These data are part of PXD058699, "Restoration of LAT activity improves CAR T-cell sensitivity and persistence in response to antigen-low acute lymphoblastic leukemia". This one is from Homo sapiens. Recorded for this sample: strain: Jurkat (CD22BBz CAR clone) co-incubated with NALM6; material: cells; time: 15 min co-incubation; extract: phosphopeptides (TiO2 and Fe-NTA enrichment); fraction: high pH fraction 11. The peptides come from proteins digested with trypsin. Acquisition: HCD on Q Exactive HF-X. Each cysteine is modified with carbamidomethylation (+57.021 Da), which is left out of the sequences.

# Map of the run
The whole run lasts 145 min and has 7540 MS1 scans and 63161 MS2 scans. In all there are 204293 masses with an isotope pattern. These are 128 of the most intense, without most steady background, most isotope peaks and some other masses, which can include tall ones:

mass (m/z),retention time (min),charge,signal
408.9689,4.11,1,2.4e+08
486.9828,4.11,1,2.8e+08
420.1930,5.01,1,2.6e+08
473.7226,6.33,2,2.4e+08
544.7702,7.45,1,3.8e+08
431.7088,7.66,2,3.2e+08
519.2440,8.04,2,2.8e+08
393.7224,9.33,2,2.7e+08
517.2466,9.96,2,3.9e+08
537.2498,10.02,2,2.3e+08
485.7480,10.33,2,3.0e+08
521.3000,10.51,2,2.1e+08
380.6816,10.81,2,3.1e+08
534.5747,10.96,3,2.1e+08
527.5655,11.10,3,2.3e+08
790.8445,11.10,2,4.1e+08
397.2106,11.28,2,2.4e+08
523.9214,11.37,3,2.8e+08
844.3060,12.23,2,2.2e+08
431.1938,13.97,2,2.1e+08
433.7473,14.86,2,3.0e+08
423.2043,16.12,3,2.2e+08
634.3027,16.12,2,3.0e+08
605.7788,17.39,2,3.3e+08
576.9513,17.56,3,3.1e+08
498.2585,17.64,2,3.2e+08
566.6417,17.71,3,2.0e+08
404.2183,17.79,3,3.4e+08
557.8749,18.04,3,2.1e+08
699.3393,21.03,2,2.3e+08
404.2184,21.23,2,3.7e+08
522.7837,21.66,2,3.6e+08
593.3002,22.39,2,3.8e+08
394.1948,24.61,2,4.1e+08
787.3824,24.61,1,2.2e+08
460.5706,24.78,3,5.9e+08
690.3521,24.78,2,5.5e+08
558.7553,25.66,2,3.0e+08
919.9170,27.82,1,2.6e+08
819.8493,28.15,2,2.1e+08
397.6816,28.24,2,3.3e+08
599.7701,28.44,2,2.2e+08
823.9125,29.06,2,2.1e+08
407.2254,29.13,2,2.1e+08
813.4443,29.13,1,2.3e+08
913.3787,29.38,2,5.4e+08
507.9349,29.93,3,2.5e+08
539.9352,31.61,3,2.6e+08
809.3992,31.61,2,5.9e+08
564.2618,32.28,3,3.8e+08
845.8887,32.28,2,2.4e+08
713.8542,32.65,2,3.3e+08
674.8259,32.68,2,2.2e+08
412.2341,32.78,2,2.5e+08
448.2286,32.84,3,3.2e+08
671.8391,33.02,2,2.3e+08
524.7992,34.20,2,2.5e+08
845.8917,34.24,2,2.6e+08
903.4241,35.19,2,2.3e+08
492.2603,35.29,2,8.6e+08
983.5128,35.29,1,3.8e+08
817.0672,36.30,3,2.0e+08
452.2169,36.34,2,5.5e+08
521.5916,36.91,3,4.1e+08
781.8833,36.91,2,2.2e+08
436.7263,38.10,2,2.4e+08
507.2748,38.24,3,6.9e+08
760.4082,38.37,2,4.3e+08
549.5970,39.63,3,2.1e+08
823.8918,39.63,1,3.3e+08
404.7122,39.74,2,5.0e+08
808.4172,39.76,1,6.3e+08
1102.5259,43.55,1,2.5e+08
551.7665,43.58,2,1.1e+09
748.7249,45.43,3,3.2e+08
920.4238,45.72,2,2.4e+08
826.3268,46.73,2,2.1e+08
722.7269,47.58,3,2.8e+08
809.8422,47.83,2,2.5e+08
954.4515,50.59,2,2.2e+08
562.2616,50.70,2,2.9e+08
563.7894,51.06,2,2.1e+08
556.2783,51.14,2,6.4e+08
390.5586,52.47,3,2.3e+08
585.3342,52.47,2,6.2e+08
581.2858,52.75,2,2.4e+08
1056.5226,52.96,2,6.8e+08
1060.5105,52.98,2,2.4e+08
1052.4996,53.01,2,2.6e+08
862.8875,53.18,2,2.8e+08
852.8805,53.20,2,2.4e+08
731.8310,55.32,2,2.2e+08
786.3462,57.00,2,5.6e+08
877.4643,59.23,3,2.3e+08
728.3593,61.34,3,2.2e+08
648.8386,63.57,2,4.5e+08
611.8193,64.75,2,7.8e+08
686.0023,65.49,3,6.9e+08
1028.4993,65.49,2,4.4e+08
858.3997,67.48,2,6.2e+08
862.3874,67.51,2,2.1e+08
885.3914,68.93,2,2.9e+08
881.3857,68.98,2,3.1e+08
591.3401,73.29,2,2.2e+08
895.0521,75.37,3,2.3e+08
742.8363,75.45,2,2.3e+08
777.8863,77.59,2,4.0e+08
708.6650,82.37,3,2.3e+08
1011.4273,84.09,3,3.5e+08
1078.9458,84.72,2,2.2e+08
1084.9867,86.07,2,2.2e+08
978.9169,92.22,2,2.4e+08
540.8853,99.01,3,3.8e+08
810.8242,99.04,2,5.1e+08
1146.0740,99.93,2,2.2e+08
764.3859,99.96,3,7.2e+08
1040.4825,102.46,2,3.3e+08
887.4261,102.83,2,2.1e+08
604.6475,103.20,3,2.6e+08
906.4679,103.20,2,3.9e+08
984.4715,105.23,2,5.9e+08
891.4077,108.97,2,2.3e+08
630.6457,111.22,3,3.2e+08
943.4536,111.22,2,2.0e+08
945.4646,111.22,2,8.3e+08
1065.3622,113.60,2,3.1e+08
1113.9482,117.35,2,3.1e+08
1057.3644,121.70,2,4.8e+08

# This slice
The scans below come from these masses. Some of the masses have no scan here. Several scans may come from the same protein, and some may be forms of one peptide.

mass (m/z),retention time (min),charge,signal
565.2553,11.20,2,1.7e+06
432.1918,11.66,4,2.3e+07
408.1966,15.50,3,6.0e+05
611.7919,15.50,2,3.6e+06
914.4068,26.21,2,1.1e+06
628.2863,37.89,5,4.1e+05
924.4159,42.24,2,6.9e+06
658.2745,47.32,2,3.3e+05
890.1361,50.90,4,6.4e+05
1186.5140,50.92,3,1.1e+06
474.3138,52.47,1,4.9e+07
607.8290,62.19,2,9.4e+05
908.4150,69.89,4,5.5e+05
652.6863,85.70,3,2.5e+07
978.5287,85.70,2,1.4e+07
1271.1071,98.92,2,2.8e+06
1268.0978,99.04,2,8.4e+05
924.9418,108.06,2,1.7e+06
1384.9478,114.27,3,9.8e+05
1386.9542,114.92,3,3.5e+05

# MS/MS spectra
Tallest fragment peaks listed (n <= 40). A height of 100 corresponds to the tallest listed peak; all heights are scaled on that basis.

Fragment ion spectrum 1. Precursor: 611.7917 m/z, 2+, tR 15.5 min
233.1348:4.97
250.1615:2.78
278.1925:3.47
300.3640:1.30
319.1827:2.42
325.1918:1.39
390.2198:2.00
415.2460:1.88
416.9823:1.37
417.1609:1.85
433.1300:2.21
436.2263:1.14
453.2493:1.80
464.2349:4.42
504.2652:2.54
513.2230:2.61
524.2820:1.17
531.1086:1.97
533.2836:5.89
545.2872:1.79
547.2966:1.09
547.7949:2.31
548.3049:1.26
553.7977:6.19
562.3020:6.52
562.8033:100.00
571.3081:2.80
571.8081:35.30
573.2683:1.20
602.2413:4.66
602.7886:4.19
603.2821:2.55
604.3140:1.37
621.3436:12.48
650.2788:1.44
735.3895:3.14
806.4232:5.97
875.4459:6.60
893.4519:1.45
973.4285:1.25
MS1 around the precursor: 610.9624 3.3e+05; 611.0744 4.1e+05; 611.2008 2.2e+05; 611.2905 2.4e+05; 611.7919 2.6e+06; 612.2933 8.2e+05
Matched peaks:
562.8033 precursor-H3PO4^2
621.3436 y7
875.4459 y10-H3PO4
806.4232 y9
233.1348 b2-NH3
602.2413 b5
602.7886 precursor-H2O^2
735.3895 y8
250.1615 b2
603.2821 precursor-NH3^2
504.2652 b5-H3PO4
319.1827 b3-H3PO4
390.2198 b4-H3PO4
417.1609 b3
453.2493 y5
325.1918 y3
604.3140 y7-NH3
973.4285 y10
524.2820 y6
436.2263 y5-NH3
Rank 1: SR[Label:13C(6)]S[Phospho]ANPAGAGSR[Label:13C(6)]
Confidence: 98%
Other possibilities: nothing close
Protein: CLIP-associating protein 1 (CLASP1, Q7Z460)

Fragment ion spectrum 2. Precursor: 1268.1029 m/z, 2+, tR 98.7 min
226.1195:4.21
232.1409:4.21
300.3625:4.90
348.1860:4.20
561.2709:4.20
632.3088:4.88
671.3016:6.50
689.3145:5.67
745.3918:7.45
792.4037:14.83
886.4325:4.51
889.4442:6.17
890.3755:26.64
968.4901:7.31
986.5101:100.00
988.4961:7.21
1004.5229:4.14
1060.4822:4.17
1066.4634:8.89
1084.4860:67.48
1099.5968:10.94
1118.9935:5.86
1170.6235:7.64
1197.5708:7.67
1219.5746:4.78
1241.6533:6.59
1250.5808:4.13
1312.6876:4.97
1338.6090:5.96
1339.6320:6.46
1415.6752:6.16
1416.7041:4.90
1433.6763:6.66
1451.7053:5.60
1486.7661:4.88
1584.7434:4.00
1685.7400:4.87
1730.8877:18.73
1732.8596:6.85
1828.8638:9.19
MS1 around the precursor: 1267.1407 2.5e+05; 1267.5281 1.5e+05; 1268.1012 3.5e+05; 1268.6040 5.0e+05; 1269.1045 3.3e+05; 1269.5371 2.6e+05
Matched peaks:
986.5101 y10-H3PO4
1084.4860 y10
890.3755 y8
1730.8877 y18-H3PO4
792.4037 y8-H3PO4
1099.5968 y11-H3PO4
1828.8638 y18
1066.4634 y10-H2O
1197.5708 y11
1170.6235 y12-H3PO4
1433.6763 b16-H2O
1241.6533 y13-H3PO4
1339.6320 y13
889.4442 y9-H3PO4
1338.6090 b15
689.3145 b8-H2O
1451.7053 b16
1312.6876 y14-H3PO4
1486.7661 y16-H3PO4
232.1409 y2
561.2709 int(PFSSAA)
1250.5808 y12-H2O
1584.7434 y16
Rank 1: VSSSSGTTPFSSAAALPPGSYAS[Phospho]LGR
Confidence: 55%
Other possibilities: VSSSSGTTPFSSAAALPPGS[Phospho]YASLGR (30%)
Positional isomers that this scan does not fully resolve.
Protein: CLIP-associating protein 1 (CLASP1, Q7Z460)

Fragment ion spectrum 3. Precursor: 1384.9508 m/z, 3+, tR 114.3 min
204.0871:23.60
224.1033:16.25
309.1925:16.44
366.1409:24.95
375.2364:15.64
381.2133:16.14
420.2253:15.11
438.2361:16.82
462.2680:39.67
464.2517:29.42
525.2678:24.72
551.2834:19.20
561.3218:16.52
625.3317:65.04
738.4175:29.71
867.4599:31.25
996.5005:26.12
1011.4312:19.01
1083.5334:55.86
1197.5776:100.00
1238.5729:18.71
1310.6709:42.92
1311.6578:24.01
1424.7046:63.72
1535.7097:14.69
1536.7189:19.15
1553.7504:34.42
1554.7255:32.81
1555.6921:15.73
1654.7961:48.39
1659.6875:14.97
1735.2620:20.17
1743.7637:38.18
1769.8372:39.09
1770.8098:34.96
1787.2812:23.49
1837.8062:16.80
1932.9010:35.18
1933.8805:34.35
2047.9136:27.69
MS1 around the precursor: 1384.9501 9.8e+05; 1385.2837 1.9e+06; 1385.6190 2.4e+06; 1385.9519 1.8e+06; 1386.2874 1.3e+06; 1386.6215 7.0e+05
Matched peaks:
1197.5776 y10
625.3317 y5
1424.7046 y12
1083.5334 y9
1654.7961 y14
1310.6709 y11
462.2680 y4
1769.8372 y15
1743.7637 y31^2
1932.9010 y16
1553.7504 y13
1933.8805 y35-H2O^2
867.4599 y7
738.4175 y6
2047.9136 y17
996.5005 y8
1787.2812 y32^2
1735.2620 y31-NH3^2
1536.7189 y13-NH3
1238.5729 y21^2
1837.8062 y33^2
381.2133 b4-H3PO4
375.2364 y3
1659.6875 b16-H2O
Rank 1: TS[Phospho]PLTSPTNCSHGGLSPSMLDYDTENLNSEEIYSSLR
Confidence: 85%
Other possibilities: TSPLTS[Phospho]PTNCSHGGLSPSMLDYDTENLNSEEIYSSLR (5%); T[Phospho]SPLTSPTNCSHGGLSPSMLDYDTENLNSEEIYSSLR (5%)
Positional isomers that this scan does not fully resolve.
Protein: a variant or close relative of CLIP-associating protein 1 (CLASP1, Q7Z460)

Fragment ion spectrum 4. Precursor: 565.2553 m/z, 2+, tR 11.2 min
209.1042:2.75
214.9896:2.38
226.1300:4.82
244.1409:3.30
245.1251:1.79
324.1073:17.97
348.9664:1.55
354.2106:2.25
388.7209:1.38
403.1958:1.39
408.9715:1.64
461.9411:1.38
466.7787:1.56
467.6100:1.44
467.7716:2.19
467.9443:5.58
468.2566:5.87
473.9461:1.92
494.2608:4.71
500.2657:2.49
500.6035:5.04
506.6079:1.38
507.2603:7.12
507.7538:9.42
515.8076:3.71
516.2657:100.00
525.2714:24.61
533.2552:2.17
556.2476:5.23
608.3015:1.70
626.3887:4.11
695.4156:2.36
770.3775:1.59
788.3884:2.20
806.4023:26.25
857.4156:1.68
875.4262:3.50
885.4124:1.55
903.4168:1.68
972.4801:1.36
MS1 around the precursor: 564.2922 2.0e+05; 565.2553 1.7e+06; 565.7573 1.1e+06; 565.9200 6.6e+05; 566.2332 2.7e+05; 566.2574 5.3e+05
Matched peaks:
516.2657 precursor-H3PO4^2
806.4023 y8
324.1073 b2
556.2476 precursor-H2O^2
226.1300 b2-H3PO4
875.4262 y9-H3PO4
244.1409 y2-H2O
788.3884 y8-H2O
245.1251 y2-NH3
608.3015 y6
857.4156 b9-H3PO4
770.3775 b8-H3PO4
Rank 1: RS[Phospho]PTGSTTSR
Confidence: 99%
Other possibilities: nothing close
Protein: CLIP-associating protein 1 (CLASP1, Q7Z460)

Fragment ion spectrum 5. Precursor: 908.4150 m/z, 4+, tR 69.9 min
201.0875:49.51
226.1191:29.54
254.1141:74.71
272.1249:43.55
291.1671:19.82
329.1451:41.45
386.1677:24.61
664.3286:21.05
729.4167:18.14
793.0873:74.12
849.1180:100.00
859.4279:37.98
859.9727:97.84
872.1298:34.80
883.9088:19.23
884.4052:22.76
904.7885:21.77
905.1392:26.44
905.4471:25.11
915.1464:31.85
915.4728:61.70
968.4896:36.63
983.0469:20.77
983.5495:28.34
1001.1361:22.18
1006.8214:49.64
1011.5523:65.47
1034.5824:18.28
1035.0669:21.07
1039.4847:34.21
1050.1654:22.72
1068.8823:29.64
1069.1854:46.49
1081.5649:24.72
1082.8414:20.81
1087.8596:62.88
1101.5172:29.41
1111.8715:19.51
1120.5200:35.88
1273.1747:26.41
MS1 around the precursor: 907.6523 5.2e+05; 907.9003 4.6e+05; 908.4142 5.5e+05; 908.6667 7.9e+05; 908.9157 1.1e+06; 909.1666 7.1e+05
Matched peaks:
849.1180 y25^3
254.1141 b3-H2O
793.0873 y23^3
201.0875 b2
272.1249 b3
329.1451 b4
1120.5200 y32^3
1039.4847 y29^3
1101.5172 y31^3
983.5495 y19^2+i
1273.1747 y25^2
386.1677 b5
1001.1361 y28^3
904.7885 y26^3
664.3286 y8
983.0469 y19^2
291.1671 y3
Rank 1: [Acetyl]-ASAGGEDCES[Phospho]PAPEADRPHQRPFLIGVSGGTASGK
Confidence: 90%
Other possibilities: nothing close
Protein: Uridine-cytidine kinase 1 (UCK1, Q9HA47)

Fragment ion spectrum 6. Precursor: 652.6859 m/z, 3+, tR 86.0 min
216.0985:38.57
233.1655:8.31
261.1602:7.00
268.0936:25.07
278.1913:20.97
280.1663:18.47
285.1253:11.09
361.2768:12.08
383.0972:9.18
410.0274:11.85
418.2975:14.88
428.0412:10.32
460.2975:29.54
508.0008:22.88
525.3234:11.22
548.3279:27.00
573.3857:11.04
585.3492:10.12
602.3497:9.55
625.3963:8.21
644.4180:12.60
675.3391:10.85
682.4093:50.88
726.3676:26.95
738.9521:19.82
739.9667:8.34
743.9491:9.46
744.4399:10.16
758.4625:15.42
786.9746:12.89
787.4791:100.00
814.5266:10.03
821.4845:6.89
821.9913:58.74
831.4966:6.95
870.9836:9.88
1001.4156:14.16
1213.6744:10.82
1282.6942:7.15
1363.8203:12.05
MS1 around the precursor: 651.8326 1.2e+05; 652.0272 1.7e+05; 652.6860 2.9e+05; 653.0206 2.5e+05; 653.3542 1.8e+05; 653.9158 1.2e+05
Matched peaks:
787.4791 y14^2
821.9913 y15-H3PO4^2
682.4093 y12^2
216.0985 b2
460.2975 int(IR[Label:13C(6)]PS)
738.9521 y13^2
418.2975 y4
361.2768 y3
1363.8203 y12
525.3234 y14^3
814.5266 y8
870.9836 y15^2
383.0972 b3
625.3963 y11^2
Rank 1: SQS[Phospho]PINCIR[Label:13C(6)]PSVLGPLK[Label:2H(4)]
Confidence: 99%
Other possibilities: nothing close
Protein: PPP2R1A-PPP2R2A-interacting phosphatase regulator 1 (PABIR1, Q96E09)

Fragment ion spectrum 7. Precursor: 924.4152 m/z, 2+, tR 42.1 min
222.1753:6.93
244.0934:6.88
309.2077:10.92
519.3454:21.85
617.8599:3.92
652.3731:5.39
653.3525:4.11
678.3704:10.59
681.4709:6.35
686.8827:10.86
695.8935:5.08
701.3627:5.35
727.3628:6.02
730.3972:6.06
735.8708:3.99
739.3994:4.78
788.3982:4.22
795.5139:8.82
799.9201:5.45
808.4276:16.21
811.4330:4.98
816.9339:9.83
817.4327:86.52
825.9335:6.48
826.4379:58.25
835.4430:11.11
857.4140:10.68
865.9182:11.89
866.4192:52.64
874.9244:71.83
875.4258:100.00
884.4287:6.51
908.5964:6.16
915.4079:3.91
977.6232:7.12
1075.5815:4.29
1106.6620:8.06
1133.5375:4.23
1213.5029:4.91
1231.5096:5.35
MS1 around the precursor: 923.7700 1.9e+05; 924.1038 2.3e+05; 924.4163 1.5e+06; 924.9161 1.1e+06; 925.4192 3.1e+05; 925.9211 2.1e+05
Matched peaks:
875.4258 precursor-H3PO4^2
519.3454 y5
309.2077 y3
795.5139 y7
1106.6620 y10-H3PO4
977.6232 y9-H3PO4
222.1753 y2
244.0934 b3-H2O
681.4709 y6
908.5964 y8
1231.5096 b11-H3PO4
701.3627 y12-H3PO4^2
1075.5815 y9
788.3982 y14-H3PO4^2
617.8599 y11-H3PO4^2
915.4079 precursor-H2O^2
Rank 1: SSSSS[Phospho]QES[Phospho]LNR[Label:13C(6)]PLSAK[Label:2H(4)]
Confidence: 75%
Other possibilities: SSS[Phospho]SSQES[Phospho]LNR[Label:13C(6)]PLSAK[Label:2H(4)] (10%); SSSS[Phospho]SQES[Phospho]LNR[Label:13C(6)]PLSAK[Label:2H(4)] (5%)
Positional isomers that this scan does not fully resolve.
Protein: CLIP-associating protein 1 (CLASP1, Q7Z460)

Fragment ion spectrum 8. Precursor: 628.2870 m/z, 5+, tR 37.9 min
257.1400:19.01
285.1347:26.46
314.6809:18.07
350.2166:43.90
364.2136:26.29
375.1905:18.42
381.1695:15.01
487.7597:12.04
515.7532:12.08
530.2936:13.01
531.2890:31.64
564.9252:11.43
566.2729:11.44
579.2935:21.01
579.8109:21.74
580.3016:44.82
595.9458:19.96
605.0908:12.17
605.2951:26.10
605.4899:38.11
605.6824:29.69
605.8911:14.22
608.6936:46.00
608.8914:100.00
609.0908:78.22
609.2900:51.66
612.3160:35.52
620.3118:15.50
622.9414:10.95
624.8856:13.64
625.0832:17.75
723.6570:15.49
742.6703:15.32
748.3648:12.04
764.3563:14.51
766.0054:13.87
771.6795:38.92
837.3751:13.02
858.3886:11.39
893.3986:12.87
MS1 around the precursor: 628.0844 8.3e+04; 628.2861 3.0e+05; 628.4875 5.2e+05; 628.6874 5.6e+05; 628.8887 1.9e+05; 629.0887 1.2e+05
Matched peaks:
608.8914 precursor-H3PO4^5+i
609.0908 precursor-H3PO4^5+2i
609.2900 precursor-H3PO4^5+3i
608.6936 precursor-H3PO4^5
612.3160 y6
285.1347 b2
364.2136 b6^2
257.1400 a2
375.1905 y7^2
314.6809 b5^2
625.0832 precursor-NH3^5+i
381.1695 b3-H2O
624.8856 precursor-NH3^5
893.3986 y16-H2O^2
Rank 1: HFNK[Label:2H(4)]PVS[Phospho]GPSQAHDNHSFTTDHGESTSK[Label:2H(4)]
Confidence: 20%
Other possibilities: HFNK[Label:2H(4)]PVSGPSQAHDNHS[Phospho]FTTDHGESTSK[Label:2H(4)] (10%); HFNK[Label:2H(4)]PVSGPSQAHDNHSFTT[Phospho]DHGESTSK[Label:2H(4)] (10%); HFNK[Label:2H(4)]PVSGPSQAHDNHSFT[Phospho]TDHGESTSK[Label:2H(4)] (10%); anything else (50%)
Positional isomers that this scan does not fully resolve.
Protein: Sushi domain-containing protein 3 (SUSD3, Q96L08), if the peptide is right

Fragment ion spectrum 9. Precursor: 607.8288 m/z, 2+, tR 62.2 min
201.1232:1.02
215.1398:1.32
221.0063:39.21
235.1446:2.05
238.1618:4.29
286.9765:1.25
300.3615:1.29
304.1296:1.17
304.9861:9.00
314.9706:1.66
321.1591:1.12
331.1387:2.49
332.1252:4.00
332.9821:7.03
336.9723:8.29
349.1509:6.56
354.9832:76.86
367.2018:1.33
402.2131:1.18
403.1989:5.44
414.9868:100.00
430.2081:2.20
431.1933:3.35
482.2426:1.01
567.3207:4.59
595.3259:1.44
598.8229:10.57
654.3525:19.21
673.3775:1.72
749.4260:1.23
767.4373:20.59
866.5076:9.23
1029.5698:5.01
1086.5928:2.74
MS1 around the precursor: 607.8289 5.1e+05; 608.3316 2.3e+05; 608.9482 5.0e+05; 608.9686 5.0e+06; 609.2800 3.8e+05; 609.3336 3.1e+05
Matched peaks:
767.4373 y7
654.3525 y6
598.8229 precursor-H2O^2
866.5076 y8
349.1509 b3
1029.5698 y9
567.3207 y5
238.1618 y2
332.1252 b3-NH3
431.1933 b4-NH3
1086.5928 y10
331.1387 b3-H2O
430.2081 b4-H2O
367.2018 y3
749.4260 y7-H2O
321.1591 a3
Rank 1: QGYVLSSIEGR[Label:13C(6)]
Confidence: 99%
Other possibilities: nothing close
Protein: Mitotic checkpoint protein BUB3 (BUB3, O43684)

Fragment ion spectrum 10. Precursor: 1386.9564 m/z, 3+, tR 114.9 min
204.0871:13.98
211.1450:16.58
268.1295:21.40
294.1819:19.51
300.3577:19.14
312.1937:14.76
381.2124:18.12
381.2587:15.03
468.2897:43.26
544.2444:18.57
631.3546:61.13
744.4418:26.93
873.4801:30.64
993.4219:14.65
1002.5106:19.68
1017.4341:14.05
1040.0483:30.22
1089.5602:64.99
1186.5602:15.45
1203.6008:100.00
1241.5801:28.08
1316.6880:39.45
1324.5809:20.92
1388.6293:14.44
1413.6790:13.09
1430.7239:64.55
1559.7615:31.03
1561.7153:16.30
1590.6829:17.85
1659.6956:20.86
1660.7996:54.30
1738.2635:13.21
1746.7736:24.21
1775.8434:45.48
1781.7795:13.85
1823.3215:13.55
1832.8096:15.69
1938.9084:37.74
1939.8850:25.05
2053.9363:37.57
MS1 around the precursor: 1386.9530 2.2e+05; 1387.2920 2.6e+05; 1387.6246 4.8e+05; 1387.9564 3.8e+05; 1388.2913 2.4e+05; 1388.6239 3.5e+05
Matched peaks:
1203.6008 y10
1089.5602 y9
1430.7239 y12
631.3546 y5
1660.7996 y14
1775.8434 y15
468.2897 y4
1316.6880 y11
1938.9084 y16
2053.9363 y17
1559.7615 y13
873.4801 y7
1241.5801 y21^2
744.4418 y6
1746.7736 y31^2
268.1295 b3-H3PO4
1659.6956 b16-H2O
1002.5106 y8
294.1819 int(PLT-H2O)
544.2444 int(PSMLD)
381.2124 b4-H3PO4
1590.6829 b15
211.1450 int(PL)
1186.5602 y10-NH3
381.2587 y3
312.1937 int(PLT)
1781.7795 y32-NH3^2
1738.2635 y31-NH3^2
1413.6790 y12-NH3
Rank 1: TS[Phospho]PLTSPTNCSHGGLSPSMLDYDTENLNSEEIYSSLR[Label:13C(6)]
Confidence: 45%
Other possibilities: TSPLTS[Phospho]PTNCSHGGLSPSMLDYDTENLNSEEIYSSLR[Label:13C(6)] (35%); TSPLTSPTNCSHGGLS[Phospho]PSMLDYDTENLNSEEIYSSLR[Label:13C(6)] (5%); TSPLTSPTNCS[Phospho]HGGLSPSMLDYDTENLNSEEIYSSLR[Label:13C(6)] (5%)
Positional isomers that this scan does not fully resolve.
Protein: a variant or close relative of CLIP-associating protein 1 (CLASP1, Q7Z460)

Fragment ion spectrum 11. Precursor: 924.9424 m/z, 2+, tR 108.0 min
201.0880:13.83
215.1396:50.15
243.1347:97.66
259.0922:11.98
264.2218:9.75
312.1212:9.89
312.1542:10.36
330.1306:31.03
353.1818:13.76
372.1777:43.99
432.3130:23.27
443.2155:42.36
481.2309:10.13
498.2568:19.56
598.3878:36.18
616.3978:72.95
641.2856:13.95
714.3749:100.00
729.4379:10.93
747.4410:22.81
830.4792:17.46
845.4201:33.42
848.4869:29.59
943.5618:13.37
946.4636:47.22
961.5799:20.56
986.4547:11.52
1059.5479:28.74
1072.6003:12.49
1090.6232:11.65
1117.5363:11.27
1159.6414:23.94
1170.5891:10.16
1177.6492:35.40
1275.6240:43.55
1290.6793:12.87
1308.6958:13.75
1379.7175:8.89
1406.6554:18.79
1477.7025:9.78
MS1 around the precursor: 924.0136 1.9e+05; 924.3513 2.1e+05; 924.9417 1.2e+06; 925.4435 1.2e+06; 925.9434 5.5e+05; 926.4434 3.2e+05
Matched peaks:
714.3749 y6
243.1347 b2
616.3978 y6-H3PO4
215.1396 a2
946.4636 y8
372.1777 b3
1275.6240 y11
443.2155 b4
1177.6492 y11-H3PO4
845.4201 y7
330.1306 int(EEA)
848.4869 y8-H3PO4
1059.5479 y9
432.3130 y4-H3PO4
747.4410 y7-H3PO4
961.5799 y9-H3PO4
1406.6554 y12
201.0880 int(EA)
1308.6958 y12-H3PO4
259.0922 int(EE)
1090.6232 y10-H3PO4
986.4547 b9-H2O
1170.5891 y10-H2O
312.1212 int(EEA-H2O)
1477.7025 y13
264.2218 y2
1379.7175 y13-H3PO4
Rank 1: LEEAMSELTMPSS[Phospho]VLK[Label:2H(4)]
Confidence: 90%
Other possibilities: LEEAMSELTMPS[Phospho]SVLK[Label:2H(4)] (10%)
Positional isomers that this scan does not fully resolve.
Protein: Tetratricopeptide repeat protein 7A (TTC7A, Q9ULT0)

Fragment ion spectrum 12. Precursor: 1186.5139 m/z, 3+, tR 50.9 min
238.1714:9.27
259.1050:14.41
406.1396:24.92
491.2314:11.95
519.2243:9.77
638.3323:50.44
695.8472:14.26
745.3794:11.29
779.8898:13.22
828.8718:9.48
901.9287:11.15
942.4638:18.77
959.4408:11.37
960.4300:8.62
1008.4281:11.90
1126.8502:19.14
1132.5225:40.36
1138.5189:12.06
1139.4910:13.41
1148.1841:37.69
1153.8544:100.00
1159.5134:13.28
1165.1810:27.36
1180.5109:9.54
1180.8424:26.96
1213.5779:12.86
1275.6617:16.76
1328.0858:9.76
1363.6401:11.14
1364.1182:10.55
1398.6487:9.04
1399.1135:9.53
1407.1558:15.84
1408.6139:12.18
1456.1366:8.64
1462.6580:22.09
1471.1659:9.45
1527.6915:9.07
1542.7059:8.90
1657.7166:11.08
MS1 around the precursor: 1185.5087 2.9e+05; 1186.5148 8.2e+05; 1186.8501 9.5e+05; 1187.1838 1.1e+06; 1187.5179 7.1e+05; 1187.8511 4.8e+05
Matched peaks:
1153.8544 precursor-H3PO4^3
638.3323 y13^2
1165.1810 precursor-CH4SO^3
1180.8424 precursor-NH3^3
406.1396 b4
942.4638 y10
1275.6617 y13
1407.1558 y27-H3PO4^2
259.1050 b3
695.8472 y14^2
1139.4910 y21^2
779.8898 y16-H3PO4^2
1213.5779 y23-H3PO4^2
491.2314 a5
1008.4281 y19^2
959.4408 y19-H3PO4^2
745.3794 y15^2
901.9287 y18-H3PO4^2
1363.6401 y26-H3PO4^2
1657.7166 b15
519.2243 b5
1328.0858 y25-H3PO4^2
1180.5109 precursor-H2O^3
828.8718 y16^2
1471.1659 y28-H3PO4^2
238.1714 y2
1527.6915 y29-H3PO4^2
1542.7059 b14
1456.1366 y27^2
Rank 1: SGNM[Oxidation]IQSANDK[Label:2H(4)]NFDDEDS[Phospho]VDGNR[Label:13C(6)]PSSASSTSSK[Label:2H(4)]
Confidence: 99%
Other possibilities: nothing close
Protein: CLIP-associating protein 1 (CLASP1, Q7Z460)

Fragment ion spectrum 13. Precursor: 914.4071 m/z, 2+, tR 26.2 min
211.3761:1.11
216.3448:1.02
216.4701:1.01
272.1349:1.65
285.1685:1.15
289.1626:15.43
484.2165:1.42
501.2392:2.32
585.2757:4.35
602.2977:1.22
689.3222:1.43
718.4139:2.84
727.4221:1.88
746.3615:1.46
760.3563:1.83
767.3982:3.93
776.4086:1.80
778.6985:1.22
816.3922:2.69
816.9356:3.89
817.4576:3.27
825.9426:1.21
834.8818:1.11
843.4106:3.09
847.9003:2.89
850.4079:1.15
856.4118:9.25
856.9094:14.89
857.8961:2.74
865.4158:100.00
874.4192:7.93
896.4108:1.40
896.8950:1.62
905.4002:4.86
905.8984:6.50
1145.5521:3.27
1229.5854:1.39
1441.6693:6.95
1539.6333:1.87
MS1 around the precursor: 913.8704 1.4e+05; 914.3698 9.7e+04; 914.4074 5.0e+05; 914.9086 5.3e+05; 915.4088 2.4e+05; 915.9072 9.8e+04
Matched peaks:
865.4158 precursor-H3PO4^2
289.1626 y2
1441.6693 b15-H3PO4
905.8984 precursor-NH3^2
905.4002 precursor-H2O^2
585.2757 b6-H3PO4
1145.5521 y11
501.2392 y4
1539.6333 b15
760.3563 y7
272.1349 y2-NH3
689.3222 y6
484.2165 y4-NH3
1229.5854 b13-H3PO4
602.2977 y5
285.1685 b2
Rank 1: RQSSGS[Phospho]ATNVASTPDNR
Confidence: 45%
Other possibilities: RQS[Phospho]SGSATNVASTPDNR (25%); RQSS[Phospho]GSATNVASTPDNR (20%)
Positional isomers that this scan does not fully resolve.
Protein: CLIP-associating protein 1 (CLASP1, Q7Z460)

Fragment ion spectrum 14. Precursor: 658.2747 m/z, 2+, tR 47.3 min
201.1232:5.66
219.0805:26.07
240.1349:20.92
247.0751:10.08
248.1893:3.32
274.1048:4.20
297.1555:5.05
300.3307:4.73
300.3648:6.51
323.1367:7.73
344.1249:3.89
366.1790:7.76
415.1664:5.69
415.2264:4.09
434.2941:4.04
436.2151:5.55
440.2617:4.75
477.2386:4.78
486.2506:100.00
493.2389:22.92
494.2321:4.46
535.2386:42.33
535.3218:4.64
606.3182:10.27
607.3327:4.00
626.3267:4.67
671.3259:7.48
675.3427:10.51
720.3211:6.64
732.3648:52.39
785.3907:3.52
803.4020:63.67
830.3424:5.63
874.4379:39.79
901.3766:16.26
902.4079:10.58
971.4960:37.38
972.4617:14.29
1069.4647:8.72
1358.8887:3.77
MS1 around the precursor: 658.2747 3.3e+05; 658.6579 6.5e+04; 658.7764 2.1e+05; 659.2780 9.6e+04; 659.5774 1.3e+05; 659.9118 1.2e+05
Matched peaks:
486.2506 y11-H3PO4^2
803.4020 y9-H3PO4
732.3648 y8-H3PO4
535.2386 y11^2
874.4379 y10-H3PO4
971.4960 y11-H3PO4
219.0805 a2
493.2389 y5
240.1349 int(PAA)
901.3766 y9
675.3427 y7-H3PO4
606.3182 y6
247.0751 b2
1069.4647 y11
415.1664 b4
830.3424 y8
436.2151 y4
297.1555 int(PAAG)
344.1249 b3
Rank 1: DMPAAGS[Phospho]LGSSSR
Confidence: 99%
Other possibilities: nothing close
Protein: Protocadherin Fat 1 (FAT1, Q14517)

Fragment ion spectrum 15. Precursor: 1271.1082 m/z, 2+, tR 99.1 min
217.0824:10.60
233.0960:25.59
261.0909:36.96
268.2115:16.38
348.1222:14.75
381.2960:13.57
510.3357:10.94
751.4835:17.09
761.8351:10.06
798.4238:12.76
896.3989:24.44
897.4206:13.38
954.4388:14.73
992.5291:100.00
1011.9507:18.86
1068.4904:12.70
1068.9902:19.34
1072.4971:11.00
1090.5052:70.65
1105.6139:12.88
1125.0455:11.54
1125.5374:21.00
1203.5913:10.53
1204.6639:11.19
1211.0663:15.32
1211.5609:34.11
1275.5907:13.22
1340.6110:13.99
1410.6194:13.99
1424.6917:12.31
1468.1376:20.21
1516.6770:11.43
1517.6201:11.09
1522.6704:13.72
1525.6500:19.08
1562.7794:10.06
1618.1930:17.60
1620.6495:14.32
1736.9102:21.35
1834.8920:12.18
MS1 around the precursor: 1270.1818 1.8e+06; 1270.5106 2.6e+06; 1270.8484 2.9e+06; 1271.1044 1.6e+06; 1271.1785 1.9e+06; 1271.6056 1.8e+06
Matched peaks:
992.5291 y10-H3PO4
1090.5052 y10
896.3989 y8
1736.9102 y18-H3PO4
1125.5374 y23-H2O^2
1105.6139 y11-H3PO4
798.4238 y8-H3PO4
1834.8920 y18
1072.4971 y10-H2O
1203.5913 y11
Rank 1: VSSSSGTTPFSSAAALPPGSYAS[Phospho]LGR[Label:13C(6)]
Confidence: 45%
Other possibilities: VSSSSGTTPFSSAAALPPGS[Phospho]YASLGR[Label:13C(6)] (15%); anything else (40%)
Positional isomers that this scan does not fully resolve.
Protein: CLIP-associating protein 1 (CLASP1, Q7Z460), if the peptide is right

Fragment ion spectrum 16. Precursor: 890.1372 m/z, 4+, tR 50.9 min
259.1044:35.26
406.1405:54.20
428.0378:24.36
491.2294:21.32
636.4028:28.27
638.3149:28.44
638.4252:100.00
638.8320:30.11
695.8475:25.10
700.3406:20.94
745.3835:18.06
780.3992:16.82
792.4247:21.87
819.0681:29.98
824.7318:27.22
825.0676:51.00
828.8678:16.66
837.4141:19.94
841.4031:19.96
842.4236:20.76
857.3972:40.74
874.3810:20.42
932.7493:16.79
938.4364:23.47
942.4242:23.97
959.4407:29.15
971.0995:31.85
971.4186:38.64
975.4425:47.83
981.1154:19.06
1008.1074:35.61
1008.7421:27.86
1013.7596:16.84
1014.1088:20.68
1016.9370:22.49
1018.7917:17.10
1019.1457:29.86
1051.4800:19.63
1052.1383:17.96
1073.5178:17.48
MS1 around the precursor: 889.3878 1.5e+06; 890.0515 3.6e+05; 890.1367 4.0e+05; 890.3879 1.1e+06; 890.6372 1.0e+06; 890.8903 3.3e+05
Matched peaks:
406.1405 b4
259.1044 b3
971.0995 y27^3
959.4407 y19-H3PO4^2
695.8475 y14^2
1016.9370 y20-H3PO4^2
837.4141 y17-H3PO4^2
1051.4800 y29^3
745.3835 y15^2
1013.7596 y28^3
828.8678 y16^2
Rank 1: SGNM[Oxidation]IQSANDK[Label:2H(4)]NFDDEDS[Phospho]VDGNR[Label:13C(6)]PSSASSTSSK[Label:2H(4)]
Confidence: 40%
Other possibilities: SGNM[Oxidation]IQSANDK[Label:2H(4)]NFDDEDSVDGNR[Label:13C(6)]PSSAS[Phospho]STSSK[Label:2H(4)] (10%); SGNM[Oxidation]IQSANDK[Label:2H(4)]NFDDEDSVDGNR[Label:13C(6)]PSSASSTS[Phospho]SK[Label:2H(4)] (10%); SGNM[Oxidation]IQSANDK[Label:2H(4)]NFDDEDSVDGNR[Label:13C(6)]PSSASSTSS[Phospho]K[Label:2H(4)] (10%); anything else (30%)
Positional isomers that this scan does not fully resolve.
Protein: CLIP-associating protein 1 (CLASP1, Q7Z460), if the peptide is right

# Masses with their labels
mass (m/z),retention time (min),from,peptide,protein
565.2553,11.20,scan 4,RS[Phospho]PTGSTTSR,CLASP1
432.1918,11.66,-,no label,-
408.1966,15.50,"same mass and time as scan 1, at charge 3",SR[Label:13C(6)]S[Phospho]ANPAGAGSR[Label:13C(6)],CLASP1
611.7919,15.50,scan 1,SR[Label:13C(6)]S[Phospho]ANPAGAGSR[Label:13C(6)],CLASP1
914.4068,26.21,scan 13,RQSSGS[Phospho]ATNVASTPDNR (site uncertain),CLASP1
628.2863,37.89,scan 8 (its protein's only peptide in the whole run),HFNK[Label:2H(4)]PVS[Phospho]GPSQAHDNHSFTTDHGESTSK[Label:2H(4)] (only a guess),"SUSD3, if the peptide is right (rests on one peptide)"
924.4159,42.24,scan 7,SSSSS[Phospho]QES[Phospho]LNR[Label:13C(6)]PLSAK[Label:2H(4)] (site uncertain),CLASP1
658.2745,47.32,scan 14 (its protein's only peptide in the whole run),DMPAAGS[Phospho]LGSSSR,FAT1 (rests on one peptide)
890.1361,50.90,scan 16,SGNM[Oxidation]IQSANDK[Label:2H(4)]NFDDEDS[Phospho]VDGNR[Label:13C(6)]PSSASSTSSK[Label:2H(4)] (only a guess),"CLASP1, if the peptide is right"
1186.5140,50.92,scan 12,SGNM[Oxidation]IQSANDK[Label:2H(4)]NFDDEDS[Phospho]VDGNR[Label:13C(6)]PSSASSTSSK[Label:2H(4)],CLASP1
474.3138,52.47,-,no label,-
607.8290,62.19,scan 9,QGYVLSSIEGR[Label:13C(6)],BUB3
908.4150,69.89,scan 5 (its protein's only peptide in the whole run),[Acetyl]-ASAGGEDCES[Phospho]PAPEADRPHQRPFLIGVSGGTASGK,UCK1 (rests on one peptide)
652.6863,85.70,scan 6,SQS[Phospho]PINCIR[Label:13C(6)]PSVLGPLK[Label:2H(4)],PABIR1
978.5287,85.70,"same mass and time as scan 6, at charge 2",SQS[Phospho]PINCIR[Label:13C(6)]PSVLGPLK[Label:2H(4)],PABIR1
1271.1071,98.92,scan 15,VSSSSGTTPFSSAAALPPGSYAS[Phospho]LGR[Label:13C(6)] (only a guess),"CLASP1, if the peptide is right"
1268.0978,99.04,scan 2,VSSSSGTTPFSSAAALPPGSYAS[Phospho]LGR (site uncertain),CLASP1
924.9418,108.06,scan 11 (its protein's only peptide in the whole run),LEEAMSELTMPSS[Phospho]VLK[Label:2H(4)] (site uncertain),TTC7A (rests on one peptide)
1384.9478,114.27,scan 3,TS[Phospho]PLTSPTNCSHGGLSPSMLDYDTENLNSEEIYSSLR (site uncertain),a variant or close relative of CLASP1
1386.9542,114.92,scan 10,TS[Phospho]PLTSPTNCSHGGLSPSMLDYDTENLNSEEIYSSLR[Label:13C(6)] (site uncertain),a variant or close relative of CLASP1

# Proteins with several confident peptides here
- Scans 1, 2, 3, 4, 7, 10, 12 and 13: 7 peptides of CLIP-associating protein 1 (CLASP1, Q7Z460) or of its close relatives. Scans 15 and 16 may belong here too.